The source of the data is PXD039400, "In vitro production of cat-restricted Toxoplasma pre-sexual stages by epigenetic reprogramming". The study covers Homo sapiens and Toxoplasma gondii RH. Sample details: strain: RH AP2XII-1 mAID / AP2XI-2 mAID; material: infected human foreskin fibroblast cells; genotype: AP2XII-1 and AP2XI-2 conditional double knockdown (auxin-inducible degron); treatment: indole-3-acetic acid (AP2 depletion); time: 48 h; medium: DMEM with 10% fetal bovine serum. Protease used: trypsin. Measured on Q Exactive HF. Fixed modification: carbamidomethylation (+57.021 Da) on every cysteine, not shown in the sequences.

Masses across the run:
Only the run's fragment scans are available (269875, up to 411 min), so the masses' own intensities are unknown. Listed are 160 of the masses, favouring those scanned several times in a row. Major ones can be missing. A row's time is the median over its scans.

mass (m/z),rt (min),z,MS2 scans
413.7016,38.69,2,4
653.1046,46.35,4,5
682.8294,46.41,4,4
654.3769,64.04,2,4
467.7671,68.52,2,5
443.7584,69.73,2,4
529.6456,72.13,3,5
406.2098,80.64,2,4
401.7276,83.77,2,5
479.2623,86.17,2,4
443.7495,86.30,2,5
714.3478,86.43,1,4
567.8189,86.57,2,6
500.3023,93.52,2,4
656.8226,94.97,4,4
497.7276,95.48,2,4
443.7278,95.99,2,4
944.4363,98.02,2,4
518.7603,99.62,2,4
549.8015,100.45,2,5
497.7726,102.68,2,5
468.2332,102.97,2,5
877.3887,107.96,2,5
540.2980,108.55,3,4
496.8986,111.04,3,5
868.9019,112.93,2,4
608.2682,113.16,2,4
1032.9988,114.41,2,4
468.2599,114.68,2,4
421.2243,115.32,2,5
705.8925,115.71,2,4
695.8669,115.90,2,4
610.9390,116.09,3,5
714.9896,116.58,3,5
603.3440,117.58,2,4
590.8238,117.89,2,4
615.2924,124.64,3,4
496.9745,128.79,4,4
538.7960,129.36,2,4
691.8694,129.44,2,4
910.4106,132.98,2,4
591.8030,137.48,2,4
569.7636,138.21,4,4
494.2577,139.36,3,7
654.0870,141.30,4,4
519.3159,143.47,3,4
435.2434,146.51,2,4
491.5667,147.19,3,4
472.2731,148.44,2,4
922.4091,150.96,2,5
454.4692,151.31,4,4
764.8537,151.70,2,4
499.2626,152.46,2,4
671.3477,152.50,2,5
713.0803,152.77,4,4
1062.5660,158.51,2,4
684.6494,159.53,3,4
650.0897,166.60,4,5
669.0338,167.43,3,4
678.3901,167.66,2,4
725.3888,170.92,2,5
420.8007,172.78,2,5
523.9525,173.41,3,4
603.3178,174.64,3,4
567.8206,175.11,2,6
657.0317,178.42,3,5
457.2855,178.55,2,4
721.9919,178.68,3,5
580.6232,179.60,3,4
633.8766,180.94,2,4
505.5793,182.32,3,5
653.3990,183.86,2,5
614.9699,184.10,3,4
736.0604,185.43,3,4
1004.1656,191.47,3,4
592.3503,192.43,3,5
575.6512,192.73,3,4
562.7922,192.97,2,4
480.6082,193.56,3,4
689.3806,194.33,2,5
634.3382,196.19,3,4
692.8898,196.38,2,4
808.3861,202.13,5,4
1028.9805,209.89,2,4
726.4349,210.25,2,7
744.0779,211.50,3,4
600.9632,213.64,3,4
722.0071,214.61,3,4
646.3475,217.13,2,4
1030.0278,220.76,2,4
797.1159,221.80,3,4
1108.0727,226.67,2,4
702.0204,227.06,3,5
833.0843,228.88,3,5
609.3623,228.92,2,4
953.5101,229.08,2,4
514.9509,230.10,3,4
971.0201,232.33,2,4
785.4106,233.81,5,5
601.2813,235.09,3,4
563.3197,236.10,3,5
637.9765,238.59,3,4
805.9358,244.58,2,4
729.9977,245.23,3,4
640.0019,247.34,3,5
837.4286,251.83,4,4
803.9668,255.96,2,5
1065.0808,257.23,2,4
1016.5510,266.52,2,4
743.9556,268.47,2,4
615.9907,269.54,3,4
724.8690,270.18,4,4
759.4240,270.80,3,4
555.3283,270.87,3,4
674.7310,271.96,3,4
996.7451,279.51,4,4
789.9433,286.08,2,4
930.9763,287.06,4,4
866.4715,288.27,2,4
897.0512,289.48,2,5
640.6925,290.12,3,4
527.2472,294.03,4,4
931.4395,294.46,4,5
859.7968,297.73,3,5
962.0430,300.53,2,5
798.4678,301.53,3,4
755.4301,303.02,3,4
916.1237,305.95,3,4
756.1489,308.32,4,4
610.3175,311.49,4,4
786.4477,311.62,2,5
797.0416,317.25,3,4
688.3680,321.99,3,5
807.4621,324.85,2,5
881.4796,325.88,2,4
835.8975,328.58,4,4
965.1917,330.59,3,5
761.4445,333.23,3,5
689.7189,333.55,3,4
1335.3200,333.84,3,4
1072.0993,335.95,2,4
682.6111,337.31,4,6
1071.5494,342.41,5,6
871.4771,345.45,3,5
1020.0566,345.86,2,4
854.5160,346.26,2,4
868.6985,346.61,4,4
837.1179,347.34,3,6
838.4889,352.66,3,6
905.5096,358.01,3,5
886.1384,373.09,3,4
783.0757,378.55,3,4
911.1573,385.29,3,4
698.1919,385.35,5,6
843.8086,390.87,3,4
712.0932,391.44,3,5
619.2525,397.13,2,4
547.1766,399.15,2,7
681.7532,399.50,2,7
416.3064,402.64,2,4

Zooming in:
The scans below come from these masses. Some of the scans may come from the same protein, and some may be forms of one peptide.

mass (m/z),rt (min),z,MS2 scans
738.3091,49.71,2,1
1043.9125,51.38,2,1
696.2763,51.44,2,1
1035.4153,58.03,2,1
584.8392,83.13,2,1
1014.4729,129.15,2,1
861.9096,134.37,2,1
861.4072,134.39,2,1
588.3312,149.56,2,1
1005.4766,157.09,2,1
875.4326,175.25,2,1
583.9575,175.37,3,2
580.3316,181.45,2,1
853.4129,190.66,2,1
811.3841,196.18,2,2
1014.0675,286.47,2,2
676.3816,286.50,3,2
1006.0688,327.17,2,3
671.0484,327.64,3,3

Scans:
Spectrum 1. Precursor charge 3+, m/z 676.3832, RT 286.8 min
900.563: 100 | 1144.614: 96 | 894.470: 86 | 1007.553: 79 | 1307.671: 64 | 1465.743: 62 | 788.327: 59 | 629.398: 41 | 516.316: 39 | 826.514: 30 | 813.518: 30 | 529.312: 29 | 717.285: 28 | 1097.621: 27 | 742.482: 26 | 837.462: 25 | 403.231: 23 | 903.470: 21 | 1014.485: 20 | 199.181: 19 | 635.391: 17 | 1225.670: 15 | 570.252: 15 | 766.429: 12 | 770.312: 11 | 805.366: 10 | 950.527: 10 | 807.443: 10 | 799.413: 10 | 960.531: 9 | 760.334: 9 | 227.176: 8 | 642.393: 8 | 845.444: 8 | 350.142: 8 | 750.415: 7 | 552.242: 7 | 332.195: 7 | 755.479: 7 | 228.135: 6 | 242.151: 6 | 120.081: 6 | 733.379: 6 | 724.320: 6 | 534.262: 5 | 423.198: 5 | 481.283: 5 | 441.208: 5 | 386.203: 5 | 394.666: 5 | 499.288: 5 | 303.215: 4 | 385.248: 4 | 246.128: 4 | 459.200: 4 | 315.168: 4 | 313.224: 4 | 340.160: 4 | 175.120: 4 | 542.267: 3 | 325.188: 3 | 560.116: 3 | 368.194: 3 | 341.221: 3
Fragment annotation:
199.181 → a2
227.176 → b2
315.168 → y3-NH3
325.188 → int LPGG
332.195 → y3
340.160 → int PGGGA
385.248 → int ISAL
386.203 → y4-NH3
403.231 → y4
441.208 → int PGGGAT
499.288 → y5-NH3
516.316 → y5
629.398 → y6
742.482 → y7
813.518 → y8
900.563 → y9
1014.485 → b11
Plausible peptides:
* LLPGGGATEM(ox)AISALLLANAK | 0.90

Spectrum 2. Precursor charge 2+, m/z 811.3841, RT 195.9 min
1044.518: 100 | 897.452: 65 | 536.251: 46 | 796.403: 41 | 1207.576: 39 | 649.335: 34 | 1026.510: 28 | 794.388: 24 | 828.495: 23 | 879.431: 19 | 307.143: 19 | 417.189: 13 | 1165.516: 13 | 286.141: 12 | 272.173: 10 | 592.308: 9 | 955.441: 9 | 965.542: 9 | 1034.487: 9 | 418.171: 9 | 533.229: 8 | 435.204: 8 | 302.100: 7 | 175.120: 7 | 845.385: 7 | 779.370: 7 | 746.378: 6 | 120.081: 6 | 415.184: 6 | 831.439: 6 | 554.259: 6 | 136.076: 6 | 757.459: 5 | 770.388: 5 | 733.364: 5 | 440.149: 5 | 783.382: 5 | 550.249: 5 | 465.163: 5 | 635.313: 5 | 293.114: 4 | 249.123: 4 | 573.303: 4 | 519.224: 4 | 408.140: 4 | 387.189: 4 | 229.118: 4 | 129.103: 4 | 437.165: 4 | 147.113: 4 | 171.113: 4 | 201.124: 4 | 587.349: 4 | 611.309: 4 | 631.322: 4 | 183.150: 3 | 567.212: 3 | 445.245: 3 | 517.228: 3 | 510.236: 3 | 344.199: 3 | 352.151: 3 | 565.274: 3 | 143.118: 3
Fragment annotation:
120.081 → immonium F
129.103 → y1-H2O
136.076 → immonium Y
143.118 → a2
147.113 → y1
171.113 → b2
249.123 → int FT
286.141 → b3
293.114 → int EY
302.100 → int GDE
307.143 → y2
387.189 → a4
408.140 → int DEY
415.184 → b4
418.171 → y3-NH3
435.204 → y3
465.163 → int GDEY
519.224 → y4-NH3
536.251 → y4
631.322 → y5-H2O
649.335 → y5
779.370 → y6-NH3
796.403 → y6
897.452 → y7
1026.510 → y8-H2O
1044.518 → y8
1207.576 → y9
Plausible peptides:
* IGDEYFTFLTQCK | 0.99

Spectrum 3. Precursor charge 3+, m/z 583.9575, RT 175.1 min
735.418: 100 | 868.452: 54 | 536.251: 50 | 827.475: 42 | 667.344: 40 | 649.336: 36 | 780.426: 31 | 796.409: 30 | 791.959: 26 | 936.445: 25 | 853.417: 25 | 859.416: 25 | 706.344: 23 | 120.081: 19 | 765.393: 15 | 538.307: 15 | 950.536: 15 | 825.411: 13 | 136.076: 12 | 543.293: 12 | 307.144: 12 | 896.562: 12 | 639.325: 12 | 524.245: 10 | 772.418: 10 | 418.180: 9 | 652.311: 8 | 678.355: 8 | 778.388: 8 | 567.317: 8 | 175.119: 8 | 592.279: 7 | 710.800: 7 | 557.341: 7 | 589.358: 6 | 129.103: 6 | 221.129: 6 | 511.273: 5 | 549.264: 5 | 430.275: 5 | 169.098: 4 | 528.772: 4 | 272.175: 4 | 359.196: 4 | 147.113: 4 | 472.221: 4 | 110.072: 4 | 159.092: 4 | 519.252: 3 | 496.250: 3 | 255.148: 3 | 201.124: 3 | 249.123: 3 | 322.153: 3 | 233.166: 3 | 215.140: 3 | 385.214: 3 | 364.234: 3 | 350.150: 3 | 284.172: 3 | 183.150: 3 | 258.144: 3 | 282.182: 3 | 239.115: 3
Compared with scan 2, this peptide measures about 128.10 Da heavier. The peaks in common include scan 2's y1, y2, y4, y5 and y6.
Fragment annotation:
120.081 → immonium F
129.103 → y1-H2O
136.076 → immonium Y
147.113 → y1
282.182 → b3-NH3
307.144 → y2
418.180 → y3-NH3
536.251 → y4
649.336 → y5
706.344 → b6
778.388 → y6-H2O
796.409 → y6
853.417 → b7
936.445 → b8-H2O
Plausible peptides:
* KIGDEYFTFLTQCK | 0.99

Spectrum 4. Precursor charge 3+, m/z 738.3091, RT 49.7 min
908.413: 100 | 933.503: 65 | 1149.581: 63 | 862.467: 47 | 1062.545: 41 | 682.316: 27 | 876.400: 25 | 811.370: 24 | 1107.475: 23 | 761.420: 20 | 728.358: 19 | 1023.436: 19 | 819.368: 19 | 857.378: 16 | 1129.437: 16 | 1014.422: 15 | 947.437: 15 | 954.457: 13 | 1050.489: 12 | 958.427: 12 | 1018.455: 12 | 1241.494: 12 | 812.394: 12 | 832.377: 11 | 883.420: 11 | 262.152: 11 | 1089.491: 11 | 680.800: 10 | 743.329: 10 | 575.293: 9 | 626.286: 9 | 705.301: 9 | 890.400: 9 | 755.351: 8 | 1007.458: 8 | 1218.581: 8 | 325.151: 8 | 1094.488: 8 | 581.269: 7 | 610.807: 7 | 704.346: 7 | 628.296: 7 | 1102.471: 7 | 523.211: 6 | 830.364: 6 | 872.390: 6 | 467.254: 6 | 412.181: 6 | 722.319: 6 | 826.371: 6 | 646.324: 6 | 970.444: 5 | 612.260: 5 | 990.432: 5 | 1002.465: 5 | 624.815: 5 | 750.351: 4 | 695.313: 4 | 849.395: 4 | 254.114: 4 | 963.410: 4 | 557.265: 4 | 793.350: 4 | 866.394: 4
Fragment annotation:
262.152 → y2
412.181 → b5-NH3
557.265 → b7
581.269 → y5
628.296 → b8
682.316 → y6
743.329 → b9
793.350 → y7-H2O
811.370 → y7
857.378 → b10
890.400 → y8-H2O
908.413 → y8
1023.436 → y9
1094.488 → y10
Plausible peptides:
* KEGGGAGADNM(ox)DADPETFGDSR | 0.99

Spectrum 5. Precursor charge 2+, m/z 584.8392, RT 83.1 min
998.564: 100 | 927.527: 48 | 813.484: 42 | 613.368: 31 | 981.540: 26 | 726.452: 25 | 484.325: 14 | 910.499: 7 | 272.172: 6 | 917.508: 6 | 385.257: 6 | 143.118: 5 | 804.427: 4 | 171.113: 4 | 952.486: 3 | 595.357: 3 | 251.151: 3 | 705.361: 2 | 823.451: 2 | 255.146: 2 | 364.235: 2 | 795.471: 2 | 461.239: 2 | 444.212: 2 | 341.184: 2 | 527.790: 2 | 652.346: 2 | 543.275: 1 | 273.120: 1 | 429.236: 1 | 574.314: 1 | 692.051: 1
Fragment annotation:
143.118 → a2
171.113 → b2
255.146 → y2-NH3
272.172 → y2
273.120 → int ANS
385.257 → y3
429.236 → int SLEV
444.212 → int NSLE
484.325 → y4
595.357 → y5-H2O
613.368 → y5
726.452 → y6
795.471 → y7-H2O
813.484 → y7
910.499 → y8-NH3
927.527 → y8
981.540 → y9-NH3
998.564 → y9
Plausible peptides:
* AVANSLEVIPR | 0.99

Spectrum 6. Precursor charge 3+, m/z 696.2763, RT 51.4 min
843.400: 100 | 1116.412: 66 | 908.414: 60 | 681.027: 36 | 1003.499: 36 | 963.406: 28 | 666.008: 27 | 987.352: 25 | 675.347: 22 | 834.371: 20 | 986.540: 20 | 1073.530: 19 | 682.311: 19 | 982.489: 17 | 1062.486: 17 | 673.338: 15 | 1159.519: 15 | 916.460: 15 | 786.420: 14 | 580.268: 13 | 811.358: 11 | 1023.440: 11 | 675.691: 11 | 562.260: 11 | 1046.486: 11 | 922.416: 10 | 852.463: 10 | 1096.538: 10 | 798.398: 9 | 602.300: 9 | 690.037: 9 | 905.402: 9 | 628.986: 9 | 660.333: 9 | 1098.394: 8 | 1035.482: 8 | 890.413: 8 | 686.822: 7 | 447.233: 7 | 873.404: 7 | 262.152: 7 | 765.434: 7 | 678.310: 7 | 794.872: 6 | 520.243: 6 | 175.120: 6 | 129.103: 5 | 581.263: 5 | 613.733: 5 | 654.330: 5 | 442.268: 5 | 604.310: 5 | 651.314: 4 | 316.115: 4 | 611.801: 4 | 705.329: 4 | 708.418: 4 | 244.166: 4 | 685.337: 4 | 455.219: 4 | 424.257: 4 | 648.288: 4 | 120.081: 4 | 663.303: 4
Fragment annotation:
120.081 → immonium F
175.120 → y1
262.152 → y2
581.263 → y5
682.311 → y6
811.358 → y7
908.414 → y8
1023.440 → y9
Plausible peptides:
* EGGGAGADNM(ox)DADPETFGDSR picked at isotope +2 | 0.65
* EGGGAGADN(deam)M(ox)DADPETFGDSR picked at isotope +1 | 0.20
The extra dalton could be deamidation or an isotope peak.

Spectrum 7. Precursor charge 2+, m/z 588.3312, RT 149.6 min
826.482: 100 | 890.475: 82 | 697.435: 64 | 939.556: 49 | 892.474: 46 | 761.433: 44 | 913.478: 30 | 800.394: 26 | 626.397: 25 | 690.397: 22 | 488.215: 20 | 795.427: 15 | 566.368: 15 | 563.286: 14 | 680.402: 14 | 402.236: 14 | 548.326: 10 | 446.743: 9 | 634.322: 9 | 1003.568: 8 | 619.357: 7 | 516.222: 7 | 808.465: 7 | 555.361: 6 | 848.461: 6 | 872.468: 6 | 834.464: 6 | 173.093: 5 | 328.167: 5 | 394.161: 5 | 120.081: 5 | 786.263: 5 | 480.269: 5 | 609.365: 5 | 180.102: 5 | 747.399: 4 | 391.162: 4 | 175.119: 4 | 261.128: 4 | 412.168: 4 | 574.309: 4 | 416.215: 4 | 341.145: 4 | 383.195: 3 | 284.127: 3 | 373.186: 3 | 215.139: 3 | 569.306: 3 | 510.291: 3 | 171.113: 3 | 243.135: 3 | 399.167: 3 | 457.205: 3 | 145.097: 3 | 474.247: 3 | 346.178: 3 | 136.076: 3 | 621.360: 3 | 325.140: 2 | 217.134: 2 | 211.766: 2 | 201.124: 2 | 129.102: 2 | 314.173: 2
Fragment annotation:
145.097 → a2
173.093 → b2
175.119 → y1
314.173 → int AIE
548.326 → y4
555.361 → y5-CH4SO
619.357 → y5
626.397 → y6-CH4SO
690.397 → y6
697.435 → y7-CH4SO
761.433 → y7
826.482 → y8-CH4SO
872.468 → y8-H2O
890.475 → y8
1003.568 → y9
Plausible peptides:
* TAIEAAAM(ox)LLR | 0.90
Likely co-fragmented peptide: LGIPDAVSYIK, charge 2, m/z 588.34; its peaks: b2 171.113, y4 510.291, y5 609.365, y6 680.402, y7 795.427, y8 892.474

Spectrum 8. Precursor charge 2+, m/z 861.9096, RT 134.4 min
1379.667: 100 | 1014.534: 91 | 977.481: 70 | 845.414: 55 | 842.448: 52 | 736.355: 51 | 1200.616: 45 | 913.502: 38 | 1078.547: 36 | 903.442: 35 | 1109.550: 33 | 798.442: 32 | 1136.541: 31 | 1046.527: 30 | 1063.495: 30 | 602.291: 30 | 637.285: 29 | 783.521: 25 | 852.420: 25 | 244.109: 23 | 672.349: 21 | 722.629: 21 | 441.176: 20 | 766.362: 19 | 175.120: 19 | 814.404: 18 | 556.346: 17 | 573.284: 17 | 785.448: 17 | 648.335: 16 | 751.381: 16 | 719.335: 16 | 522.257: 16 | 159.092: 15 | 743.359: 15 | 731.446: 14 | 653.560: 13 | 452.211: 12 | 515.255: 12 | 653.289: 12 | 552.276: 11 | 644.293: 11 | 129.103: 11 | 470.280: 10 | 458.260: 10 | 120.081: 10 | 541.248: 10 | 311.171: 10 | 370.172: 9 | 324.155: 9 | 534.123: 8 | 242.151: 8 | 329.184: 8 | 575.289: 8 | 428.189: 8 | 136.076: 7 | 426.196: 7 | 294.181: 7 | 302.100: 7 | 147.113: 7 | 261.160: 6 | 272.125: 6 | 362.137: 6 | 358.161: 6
Fragment annotation:
129.103 → y1-H2O
147.113 → y1
159.092 → immonium W
242.151 → int GAI
244.109 → b2
272.125 → int GVD
302.100 → int DGE
362.137 → int VDM(ox)
458.260 → y4-CH4SO
522.257 → y4
573.284 → y5-CH4SO
637.285 → y5
719.335 → y6-NH3
736.355 → y6
903.442 → y8-NH3
913.502 → y9-CH4SO
1078.547 → y10
1200.616 → y12-CH4SO
Plausible peptides:
* WGVDGETGAIVDM(ox)VEK picked at isotope +1 | 0.90

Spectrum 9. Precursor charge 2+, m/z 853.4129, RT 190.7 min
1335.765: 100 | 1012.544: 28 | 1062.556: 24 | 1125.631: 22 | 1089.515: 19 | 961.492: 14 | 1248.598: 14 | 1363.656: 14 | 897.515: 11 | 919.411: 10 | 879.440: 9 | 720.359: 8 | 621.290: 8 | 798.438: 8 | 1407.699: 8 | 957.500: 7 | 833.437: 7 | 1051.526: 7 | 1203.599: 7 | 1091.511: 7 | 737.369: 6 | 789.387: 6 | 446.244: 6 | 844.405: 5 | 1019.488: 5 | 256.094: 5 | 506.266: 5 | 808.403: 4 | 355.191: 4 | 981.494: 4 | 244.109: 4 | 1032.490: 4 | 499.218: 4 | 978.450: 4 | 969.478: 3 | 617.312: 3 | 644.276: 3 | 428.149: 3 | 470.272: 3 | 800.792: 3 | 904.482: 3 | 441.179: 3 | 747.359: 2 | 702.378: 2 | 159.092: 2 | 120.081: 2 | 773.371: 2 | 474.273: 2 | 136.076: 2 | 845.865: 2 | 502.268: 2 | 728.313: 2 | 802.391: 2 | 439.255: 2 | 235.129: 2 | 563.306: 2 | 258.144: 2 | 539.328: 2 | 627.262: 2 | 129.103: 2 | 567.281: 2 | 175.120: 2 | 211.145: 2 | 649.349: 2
Fragment annotation:
129.103 → y1-H2O
159.092 → immonium W
244.109 → b2
258.144 → y2-H2O
506.266 → y4
621.290 → y5
644.276 → b6
720.359 → y6
833.437 → y7
844.405 → prec-H2O 2+
904.482 → y8
961.492 → y9
1062.556 → y10
1248.598 → y12
1363.656 → y13
Plausible peptides:
* WGVDGETGAIVDMVEK | 0.99
Likely co-fragmented peptide: TPVGFIGLGNMGNPMAK, charge 2, m/z 852.44; its peaks: y4 446.244, b5 502.268, y6 617.312, y9 919.411, y11 1089.515

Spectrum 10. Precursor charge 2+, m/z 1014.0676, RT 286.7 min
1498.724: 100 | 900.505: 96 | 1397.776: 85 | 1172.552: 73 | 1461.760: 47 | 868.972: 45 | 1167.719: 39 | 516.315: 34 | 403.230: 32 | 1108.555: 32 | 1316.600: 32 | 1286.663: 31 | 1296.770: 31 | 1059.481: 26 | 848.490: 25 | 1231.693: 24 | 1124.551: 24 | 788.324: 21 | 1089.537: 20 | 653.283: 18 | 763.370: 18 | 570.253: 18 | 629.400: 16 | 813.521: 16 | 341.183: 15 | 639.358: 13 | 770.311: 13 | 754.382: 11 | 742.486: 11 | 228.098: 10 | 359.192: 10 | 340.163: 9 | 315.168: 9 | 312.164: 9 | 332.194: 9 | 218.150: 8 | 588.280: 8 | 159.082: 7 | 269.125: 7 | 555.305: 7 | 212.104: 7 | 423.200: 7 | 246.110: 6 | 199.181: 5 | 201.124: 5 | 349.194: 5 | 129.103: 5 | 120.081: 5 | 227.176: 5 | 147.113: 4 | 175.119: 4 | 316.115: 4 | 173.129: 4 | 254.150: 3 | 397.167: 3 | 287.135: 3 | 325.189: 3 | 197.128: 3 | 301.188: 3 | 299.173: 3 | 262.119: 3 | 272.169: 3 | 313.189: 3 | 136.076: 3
The same neutral mass as scan 1, at another charge and at about the same time. The peaks in common include scan 1's b2, y3, y4, y5, y6, y7 and y8.
Fragment annotation:
129.103 → y1-H2O
147.113 → y1
199.181 → a2
201.124 → y2-NH3
218.150 → y2
227.176 → b2
315.168 → y3-NH3
332.194 → y3
403.230 → y4
516.315 → y5
629.400 → y6
742.486 → y7
813.521 → y8
1167.719 → y12-CH4SO
Plausible peptides:
* LLPGGGATEM(ox)AISALLLANAK | 0.99

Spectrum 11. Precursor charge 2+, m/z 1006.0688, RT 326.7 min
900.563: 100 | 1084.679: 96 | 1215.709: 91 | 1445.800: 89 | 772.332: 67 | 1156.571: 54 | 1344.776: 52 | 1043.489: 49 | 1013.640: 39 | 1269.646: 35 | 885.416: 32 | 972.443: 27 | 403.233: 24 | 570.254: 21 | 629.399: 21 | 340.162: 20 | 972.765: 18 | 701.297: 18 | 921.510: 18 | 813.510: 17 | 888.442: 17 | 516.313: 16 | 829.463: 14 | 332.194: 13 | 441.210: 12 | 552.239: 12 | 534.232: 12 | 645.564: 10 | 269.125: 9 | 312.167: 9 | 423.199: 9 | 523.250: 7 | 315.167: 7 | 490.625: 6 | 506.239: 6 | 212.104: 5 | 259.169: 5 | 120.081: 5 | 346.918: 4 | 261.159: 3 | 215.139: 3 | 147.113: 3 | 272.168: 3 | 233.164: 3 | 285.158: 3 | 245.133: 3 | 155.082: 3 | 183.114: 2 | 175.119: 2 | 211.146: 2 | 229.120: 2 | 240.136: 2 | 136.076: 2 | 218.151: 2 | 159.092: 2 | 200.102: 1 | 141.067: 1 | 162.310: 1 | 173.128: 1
Relative to scan 10, this peptide measures about 16.00 Da lighter. The peaks in common include that scan's y1, y2, y3, y4, y5, y6 and y8.
Fragment annotation:
147.113 → y1
155.082 → int PG
211.146 → int LP
212.104 → int PGG
218.151 → y2
269.125 → int PGGG
315.167 → y3-NH3
332.194 → y3
340.162 → int PGGGA
403.233 → y4
441.210 → int PGGGAT
516.313 → y5
629.399 → y6
813.510 → y8
900.563 → y9
1013.640 → y10
1084.679 → y11
1215.709 → y12
1269.646 → b14
1344.776 → y13
1445.800 → y14
Plausible peptides:
* LLPGGGATEMAISALLLANAK | 0.99

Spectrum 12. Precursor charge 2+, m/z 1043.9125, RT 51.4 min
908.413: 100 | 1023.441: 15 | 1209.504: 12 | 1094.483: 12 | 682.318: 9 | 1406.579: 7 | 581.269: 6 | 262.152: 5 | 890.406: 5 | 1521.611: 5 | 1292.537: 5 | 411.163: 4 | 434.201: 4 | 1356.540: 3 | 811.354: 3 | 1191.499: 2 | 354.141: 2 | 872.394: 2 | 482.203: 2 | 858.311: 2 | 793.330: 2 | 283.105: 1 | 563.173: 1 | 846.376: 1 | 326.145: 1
Fragment annotation:
262.152 → y2
283.105 → b4-H2O
354.141 → b5-H2O
411.163 → b6-H2O
434.201 → y4
482.203 → b7-H2O
581.269 → y5
682.318 → y6
811.354 → y7
858.311 → b10-H2O
890.406 → y8-H2O
908.413 → y8
1023.441 → y9
1094.483 → y10
1191.499 → y11-H2O
1209.504 → y11
1292.537 → y12-CH4SO
1356.540 → y12
1406.579 → y13-CH4SO
1521.611 → y14-CH4SO
Plausible peptides:
* EGGGAGADNM(ox)DADPETFGDSR picked at isotope +2 | 0.98

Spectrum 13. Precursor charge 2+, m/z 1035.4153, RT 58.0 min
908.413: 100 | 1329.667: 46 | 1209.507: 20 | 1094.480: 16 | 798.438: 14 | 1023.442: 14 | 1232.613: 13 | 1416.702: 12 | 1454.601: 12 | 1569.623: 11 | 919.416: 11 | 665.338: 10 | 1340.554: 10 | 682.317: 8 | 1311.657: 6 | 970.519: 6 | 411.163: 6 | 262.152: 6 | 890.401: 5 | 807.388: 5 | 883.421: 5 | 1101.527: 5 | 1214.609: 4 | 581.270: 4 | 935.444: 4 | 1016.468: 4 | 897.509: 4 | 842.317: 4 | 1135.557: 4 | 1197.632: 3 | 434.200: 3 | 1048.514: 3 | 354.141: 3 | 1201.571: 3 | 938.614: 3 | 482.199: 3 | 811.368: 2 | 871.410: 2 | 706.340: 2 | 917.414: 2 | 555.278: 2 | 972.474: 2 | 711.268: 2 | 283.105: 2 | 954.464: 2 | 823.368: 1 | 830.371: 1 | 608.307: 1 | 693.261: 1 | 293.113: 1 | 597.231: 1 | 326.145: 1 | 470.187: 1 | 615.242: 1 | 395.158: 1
Fragment annotation:
262.152 → y2
283.105 → b4-H2O
354.141 → b5-H2O
411.163 → b6-H2O
434.200 → y4
482.199 → b7-H2O
581.270 → y5
597.231 → b8-H2O
615.242 → b8
682.317 → y6
711.268 → b9-H2O
811.368 → y7
842.317 → b10-H2O
890.401 → y8-H2O
908.413 → y8
1023.442 → y9
1094.480 → y10
1209.507 → y11
1340.554 → y12
1454.601 → y13
1569.623 → y14
Plausible peptides:
* EGGGAGADNMDADPETFGDSR picked at isotope +1 | 0.99

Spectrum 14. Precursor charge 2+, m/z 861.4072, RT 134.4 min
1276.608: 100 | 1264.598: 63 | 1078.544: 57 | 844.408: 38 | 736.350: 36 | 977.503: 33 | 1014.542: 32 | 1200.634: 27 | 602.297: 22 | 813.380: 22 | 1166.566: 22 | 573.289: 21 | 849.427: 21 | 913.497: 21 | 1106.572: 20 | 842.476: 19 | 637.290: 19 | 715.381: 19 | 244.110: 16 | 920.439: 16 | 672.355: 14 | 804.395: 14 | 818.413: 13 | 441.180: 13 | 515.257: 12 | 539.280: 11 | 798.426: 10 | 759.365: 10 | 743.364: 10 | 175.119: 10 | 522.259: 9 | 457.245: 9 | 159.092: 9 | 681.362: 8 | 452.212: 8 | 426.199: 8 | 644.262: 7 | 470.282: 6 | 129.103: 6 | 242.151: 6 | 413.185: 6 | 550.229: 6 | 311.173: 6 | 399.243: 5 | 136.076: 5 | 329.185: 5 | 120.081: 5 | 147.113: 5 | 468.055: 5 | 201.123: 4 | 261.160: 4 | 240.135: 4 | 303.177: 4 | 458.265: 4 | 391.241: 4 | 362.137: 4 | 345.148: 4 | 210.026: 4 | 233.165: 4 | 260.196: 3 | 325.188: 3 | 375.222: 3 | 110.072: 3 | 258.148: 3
Relative to scan 9, this peptide measures about 15.99 Da heavier. Shared peaks include scan 9's b2 and b6. Moved by the same mass: that scan's y4 to 522.259, y5 to 637.290, y6 to 736.350, y7 to 849.427, y9 to 977.503.
Fragment annotation:
129.103 → y1-H2O
147.113 → y1
159.092 → immonium W
242.151 → int GAI
244.110 → b2
258.148 → y2-H2O
362.137 → int VDM(ox)
375.222 → y3
522.259 → y4
573.289 → y5-CH4SO
637.290 → y5
644.262 → b6
672.355 → y6-CH4SO
736.350 → y6
759.365 → y15-H2O 2+
849.427 → y7
913.497 → y9-CH4SO
977.503 → y9
1014.542 → y10-CH4SO
1078.544 → y10
1264.598 → y12
Plausible peptides:
* WGVDGETGAIVDM(ox)VEK | 0.99

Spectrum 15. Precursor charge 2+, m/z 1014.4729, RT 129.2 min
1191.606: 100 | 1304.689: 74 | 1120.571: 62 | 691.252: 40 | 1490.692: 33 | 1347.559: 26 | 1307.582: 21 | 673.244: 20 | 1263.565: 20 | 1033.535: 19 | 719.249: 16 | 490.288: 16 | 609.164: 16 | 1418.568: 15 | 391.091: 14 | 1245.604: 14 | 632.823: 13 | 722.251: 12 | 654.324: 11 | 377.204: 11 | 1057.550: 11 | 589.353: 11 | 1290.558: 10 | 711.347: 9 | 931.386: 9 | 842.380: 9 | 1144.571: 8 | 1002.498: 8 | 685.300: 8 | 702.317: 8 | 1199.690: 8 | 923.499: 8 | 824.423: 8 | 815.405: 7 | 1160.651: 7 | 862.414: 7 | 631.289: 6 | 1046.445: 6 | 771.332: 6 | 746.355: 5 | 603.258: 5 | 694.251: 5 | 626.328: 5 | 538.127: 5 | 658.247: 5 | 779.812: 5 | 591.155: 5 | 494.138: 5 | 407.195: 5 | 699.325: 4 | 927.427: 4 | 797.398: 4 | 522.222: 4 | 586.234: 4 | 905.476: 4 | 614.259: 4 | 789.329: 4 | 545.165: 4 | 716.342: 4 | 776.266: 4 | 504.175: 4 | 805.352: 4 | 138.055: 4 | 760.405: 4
Fragment annotation:
377.204 → y3
391.091 → int CDD
490.288 → y4
494.138 → b4
504.175 → int CDDI
538.127 → int M(ox)CDD
545.165 → b5-CH4SO
589.353 → y5
591.155 → b5-H2O
609.164 → b5
658.247 → b6-CH4SO
694.251 → a6
722.251 → b6
771.332 → b7-CH4SO
815.405 → y15-H2O 2+
824.423 → y15 2+
1033.535 → y9
1120.571 → y10
1191.606 → y11
1304.689 → y12
Plausible peptides:
* AM(ox)CDDIIASGCNLVITEK picked at isotope +2 | 0.99

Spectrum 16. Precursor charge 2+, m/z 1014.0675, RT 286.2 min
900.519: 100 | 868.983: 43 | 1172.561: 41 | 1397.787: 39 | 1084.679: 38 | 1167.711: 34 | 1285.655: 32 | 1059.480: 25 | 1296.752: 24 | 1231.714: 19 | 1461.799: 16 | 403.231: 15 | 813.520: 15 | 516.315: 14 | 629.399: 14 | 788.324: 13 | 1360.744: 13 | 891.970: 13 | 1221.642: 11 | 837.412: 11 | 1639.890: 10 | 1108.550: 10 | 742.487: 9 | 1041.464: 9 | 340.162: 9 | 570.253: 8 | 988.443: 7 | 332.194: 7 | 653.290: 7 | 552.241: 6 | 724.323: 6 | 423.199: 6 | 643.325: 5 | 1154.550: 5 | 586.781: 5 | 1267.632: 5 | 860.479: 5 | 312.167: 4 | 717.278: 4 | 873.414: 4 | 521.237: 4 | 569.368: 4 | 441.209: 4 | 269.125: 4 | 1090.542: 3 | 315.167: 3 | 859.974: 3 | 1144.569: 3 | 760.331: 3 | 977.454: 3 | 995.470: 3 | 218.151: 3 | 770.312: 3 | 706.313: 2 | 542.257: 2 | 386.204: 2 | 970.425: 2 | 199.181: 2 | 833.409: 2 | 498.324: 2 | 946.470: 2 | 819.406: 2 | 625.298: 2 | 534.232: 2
The same precursor as scan 10. Recurring here: that scan's y2, y3, y4, y5, y6, y7 and y8.
Fragment annotation:
199.181 → a2
218.151 → y2
269.125 → int PGGG
315.167 → y3-NH3
332.194 → y3
340.162 → int PGGGA
386.204 → y4-NH3
403.231 → y4
441.209 → int PGGGAT
498.324 → y10-H2O 2+
516.315 → y5
629.399 → y6
742.487 → y7
813.520 → y8
891.970 → y19-H2O 2+
1084.679 → y11
1167.711 → y12-CH4SO
1231.714 → y12
1267.632 → b14-H2O
1285.655 → b14
1296.752 → y13-CH4SO
1360.744 → y13
1461.799 → y14
Plausible peptides:
* LLPGGGATEM(ox)AISALLLANAK | 0.99

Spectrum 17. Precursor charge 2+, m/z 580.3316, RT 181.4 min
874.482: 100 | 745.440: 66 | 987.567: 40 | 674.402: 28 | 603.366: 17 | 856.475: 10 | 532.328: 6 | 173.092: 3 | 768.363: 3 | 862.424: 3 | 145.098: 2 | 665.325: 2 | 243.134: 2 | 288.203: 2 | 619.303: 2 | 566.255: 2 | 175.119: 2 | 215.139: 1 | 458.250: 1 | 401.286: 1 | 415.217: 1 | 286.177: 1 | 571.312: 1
Relative to scan 7, this peptide measures about 16.00 Da lighter. Shared peaks include that scan's b2 and y1. Shifted by that mass: scan 7's y4 to 532.328, y5 to 603.366, y6 to 674.402, y7 to 745.440, y8 to 874.482.
Fragment annotation:
145.098 → a2
173.092 → b2
175.119 → y1
215.139 → int IE-CO
243.134 → int IE
286.177 → b3
288.203 → y2
401.286 → y3
415.217 → b4
532.328 → y4
603.366 → y5
674.402 → y6
745.440 → y7
856.475 → y8-H2O
874.482 → y8
987.567 → y9
Plausible peptides:
* TAIEAAAMLLR | 0.99
Likely co-fragmented peptide: EDHIAVLVGSVTDDIR, charge 3, m/z 580.31; its peaks: b5 566.255, y5 619.303, b6 665.325, y8 862.424

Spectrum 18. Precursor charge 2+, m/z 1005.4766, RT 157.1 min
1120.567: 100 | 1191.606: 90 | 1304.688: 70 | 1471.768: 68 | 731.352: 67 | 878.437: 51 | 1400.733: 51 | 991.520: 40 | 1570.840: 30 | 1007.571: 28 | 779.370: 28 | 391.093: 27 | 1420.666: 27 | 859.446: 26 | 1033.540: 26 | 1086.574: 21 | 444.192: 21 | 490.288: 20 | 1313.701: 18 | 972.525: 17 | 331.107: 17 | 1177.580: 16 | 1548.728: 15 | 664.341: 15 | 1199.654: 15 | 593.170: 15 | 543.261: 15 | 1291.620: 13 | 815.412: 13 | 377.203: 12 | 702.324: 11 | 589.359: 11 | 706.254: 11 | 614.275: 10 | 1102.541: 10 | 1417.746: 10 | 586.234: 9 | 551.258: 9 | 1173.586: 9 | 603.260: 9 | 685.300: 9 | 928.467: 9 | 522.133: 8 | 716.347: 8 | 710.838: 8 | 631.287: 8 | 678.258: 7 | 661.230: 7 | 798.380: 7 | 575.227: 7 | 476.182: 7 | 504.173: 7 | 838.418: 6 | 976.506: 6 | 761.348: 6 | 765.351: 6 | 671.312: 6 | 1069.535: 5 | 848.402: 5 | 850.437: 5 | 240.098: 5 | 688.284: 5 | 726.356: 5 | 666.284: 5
Fragment annotation:
377.203 → y3
391.093 → int CDD
490.288 → y4
504.173 → int CDDI
522.133 → int MCDD
589.359 → y5
593.170 → b5
678.258 → a6
706.254 → b6
815.412 → y15-H2O 2+
976.506 → y8
1033.540 → y9
1120.567 → y10
1173.586 → y11-H2O
1191.606 → y11
1304.688 → y12
Plausible peptides:
* AMCDDIIASGCNLVITEK | 0.99

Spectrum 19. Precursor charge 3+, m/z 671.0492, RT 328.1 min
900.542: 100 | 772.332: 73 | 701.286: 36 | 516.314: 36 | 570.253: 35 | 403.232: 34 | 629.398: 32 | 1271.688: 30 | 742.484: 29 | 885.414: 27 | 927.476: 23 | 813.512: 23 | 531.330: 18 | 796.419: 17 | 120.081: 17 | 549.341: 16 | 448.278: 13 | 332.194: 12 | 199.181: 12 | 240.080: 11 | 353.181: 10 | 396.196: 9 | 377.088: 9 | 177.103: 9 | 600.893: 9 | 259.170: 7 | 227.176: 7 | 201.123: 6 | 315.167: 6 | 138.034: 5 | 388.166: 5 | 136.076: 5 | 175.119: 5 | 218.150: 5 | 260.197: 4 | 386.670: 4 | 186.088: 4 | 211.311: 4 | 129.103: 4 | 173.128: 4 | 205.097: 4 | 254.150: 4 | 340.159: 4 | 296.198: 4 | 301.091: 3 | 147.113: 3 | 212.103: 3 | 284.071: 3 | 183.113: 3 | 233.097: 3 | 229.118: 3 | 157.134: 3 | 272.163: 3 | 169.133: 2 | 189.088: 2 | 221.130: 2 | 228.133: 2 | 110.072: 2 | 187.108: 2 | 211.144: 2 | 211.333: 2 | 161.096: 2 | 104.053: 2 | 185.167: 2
The same neutral mass as scan 11, in a different charge state. Recurring here: scan 11's y1, y2, y3, y4, y5, y6, y8 and y9.
Fragment annotation:
104.053 → immonium M
129.103 → y1-H2O
147.113 → y1
186.088 → int AN
199.181 → a2
201.123 → y2-NH3
211.144 → int LP
212.103 → int PGG
218.150 → y2
227.176 → b2
254.150 → int AIS-H2O
272.163 → int AIS
315.167 → y3-NH3
332.194 → y3
340.159 → int PGGGA
403.232 → y4
516.314 → y5
629.398 → y6
742.484 → y7
796.419 → b9
813.512 → y8
900.542 → y9
Plausible peptides:
* LLPGGGATEMAISALLLANAK | 0.99

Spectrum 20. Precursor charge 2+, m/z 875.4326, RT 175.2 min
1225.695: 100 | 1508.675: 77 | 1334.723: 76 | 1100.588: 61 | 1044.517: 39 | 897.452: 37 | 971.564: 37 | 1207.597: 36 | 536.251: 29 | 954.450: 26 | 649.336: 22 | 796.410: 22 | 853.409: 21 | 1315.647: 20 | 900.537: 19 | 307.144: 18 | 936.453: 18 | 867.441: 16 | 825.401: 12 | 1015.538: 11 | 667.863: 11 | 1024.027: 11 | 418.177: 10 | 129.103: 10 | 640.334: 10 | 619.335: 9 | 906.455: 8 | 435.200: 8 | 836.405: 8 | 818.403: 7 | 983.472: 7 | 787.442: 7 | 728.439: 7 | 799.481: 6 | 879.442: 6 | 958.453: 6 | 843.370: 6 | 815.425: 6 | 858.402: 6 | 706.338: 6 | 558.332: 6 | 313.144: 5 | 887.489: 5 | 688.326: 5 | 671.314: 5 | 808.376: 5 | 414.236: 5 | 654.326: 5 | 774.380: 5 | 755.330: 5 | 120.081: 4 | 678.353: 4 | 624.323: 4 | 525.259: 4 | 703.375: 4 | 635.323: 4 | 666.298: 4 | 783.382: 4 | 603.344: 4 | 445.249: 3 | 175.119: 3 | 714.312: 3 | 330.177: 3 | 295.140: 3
The same neutral mass as scan 3, at another charge and at about the same time. Shared peaks include that scan's b6, b7, y2, y4, y5 and y6.
Fragment annotation:
120.081 → immonium F
129.103 → y1-H2O
307.144 → y2
414.236 → b4
418.177 → y3-NH3
435.200 → y3
525.259 → b5-H2O
536.251 → y4
649.336 → y5
688.326 → b6-H2O
706.338 → b6
796.410 → y6
853.409 → b7
879.442 → y7-H2O
897.452 → y7
936.453 → b8-H2O
954.450 → b8
1044.517 → y8
1207.597 → y9
1315.647 → b11
1508.675 → y12
Plausible peptides:
* KIGDEYFTFLTQCK | 0.99

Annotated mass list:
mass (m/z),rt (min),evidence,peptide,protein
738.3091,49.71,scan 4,KEGGGAGADNM(ox)DADPETFGDSR,T-complex protein 1 subunit gamma (B9Q045)
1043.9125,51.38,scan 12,EGGGAGADNM(ox)DADPETFGDSR picked at isotope +2,T-complex protein 1 subunit gamma (B9Q045)
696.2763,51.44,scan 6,EGGGAGADNM(ox)DADPETFGDSR picked at isotope +2 (uncertain),T-complex protein 1 subunit gamma (B9Q045)
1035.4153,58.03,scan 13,EGGGAGADNMDADPETFGDSR picked at isotope +1,T-complex protein 1 subunit gamma (B9Q045)
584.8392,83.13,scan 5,AVANSLEVIPR,T-complex protein 1 subunit gamma (B9Q045)
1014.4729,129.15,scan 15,AM(ox)CDDIIASGCNLVITEK picked at isotope +2,T-complex protein 1 subunit gamma (B9Q045)
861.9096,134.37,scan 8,WGVDGETGAIVDM(ox)VEK picked at isotope +1,T-complex protein 1 subunit gamma (B9Q045)
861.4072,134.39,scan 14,WGVDGETGAIVDM(ox)VEK,T-complex protein 1 subunit gamma (B9Q045)
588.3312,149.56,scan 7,TAIEAAAM(ox)LLR,T-complex protein 1 subunit gamma (B9Q045)
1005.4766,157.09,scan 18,AMCDDIIASGCNLVITEK,T-complex protein 1 subunit gamma (B9Q045)
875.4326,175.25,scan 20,KIGDEYFTFLTQCK,T-complex protein 1 subunit gamma (B9Q045)
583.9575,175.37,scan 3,KIGDEYFTFLTQCK,T-complex protein 1 subunit gamma (B9Q045)
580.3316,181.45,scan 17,TAIEAAAMLLR,T-complex protein 1 subunit gamma (B9Q045)
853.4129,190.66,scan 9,WGVDGETGAIVDMVEK,T-complex protein 1 subunit gamma (B9Q045)
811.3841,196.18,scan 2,IGDEYFTFLTQCK,T-complex protein 1 subunit gamma (B9Q045)
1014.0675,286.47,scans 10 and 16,LLPGGGATEM(ox)AISALLLANAK,T-complex protein 1 subunit gamma (B9Q045)
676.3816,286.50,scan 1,LLPGGGATEM(ox)AISALLLANAK,T-complex protein 1 subunit gamma (B9Q045)
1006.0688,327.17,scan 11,LLPGGGATEMAISALLLANAK,T-complex protein 1 subunit gamma (B9Q045)
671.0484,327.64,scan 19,LLPGGGATEMAISALLLANAK,T-complex protein 1 subunit gamma (B9Q045)

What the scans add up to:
- Scans 1, 2, 3, 4, 5, 6, 7, 8, 9, 10, 11, 12, 13, 14, 15, 16, 17, 18, 19 and 20: 9 peptides of T-complex protein 1 subunit gamma (BN1205_043850, B9Q045, Toxoplasma gondii). These scans cover residues 280-297, 357-370, 410-430, 442-452, 483-498, 513-523 and 533-554 of its 556 residues.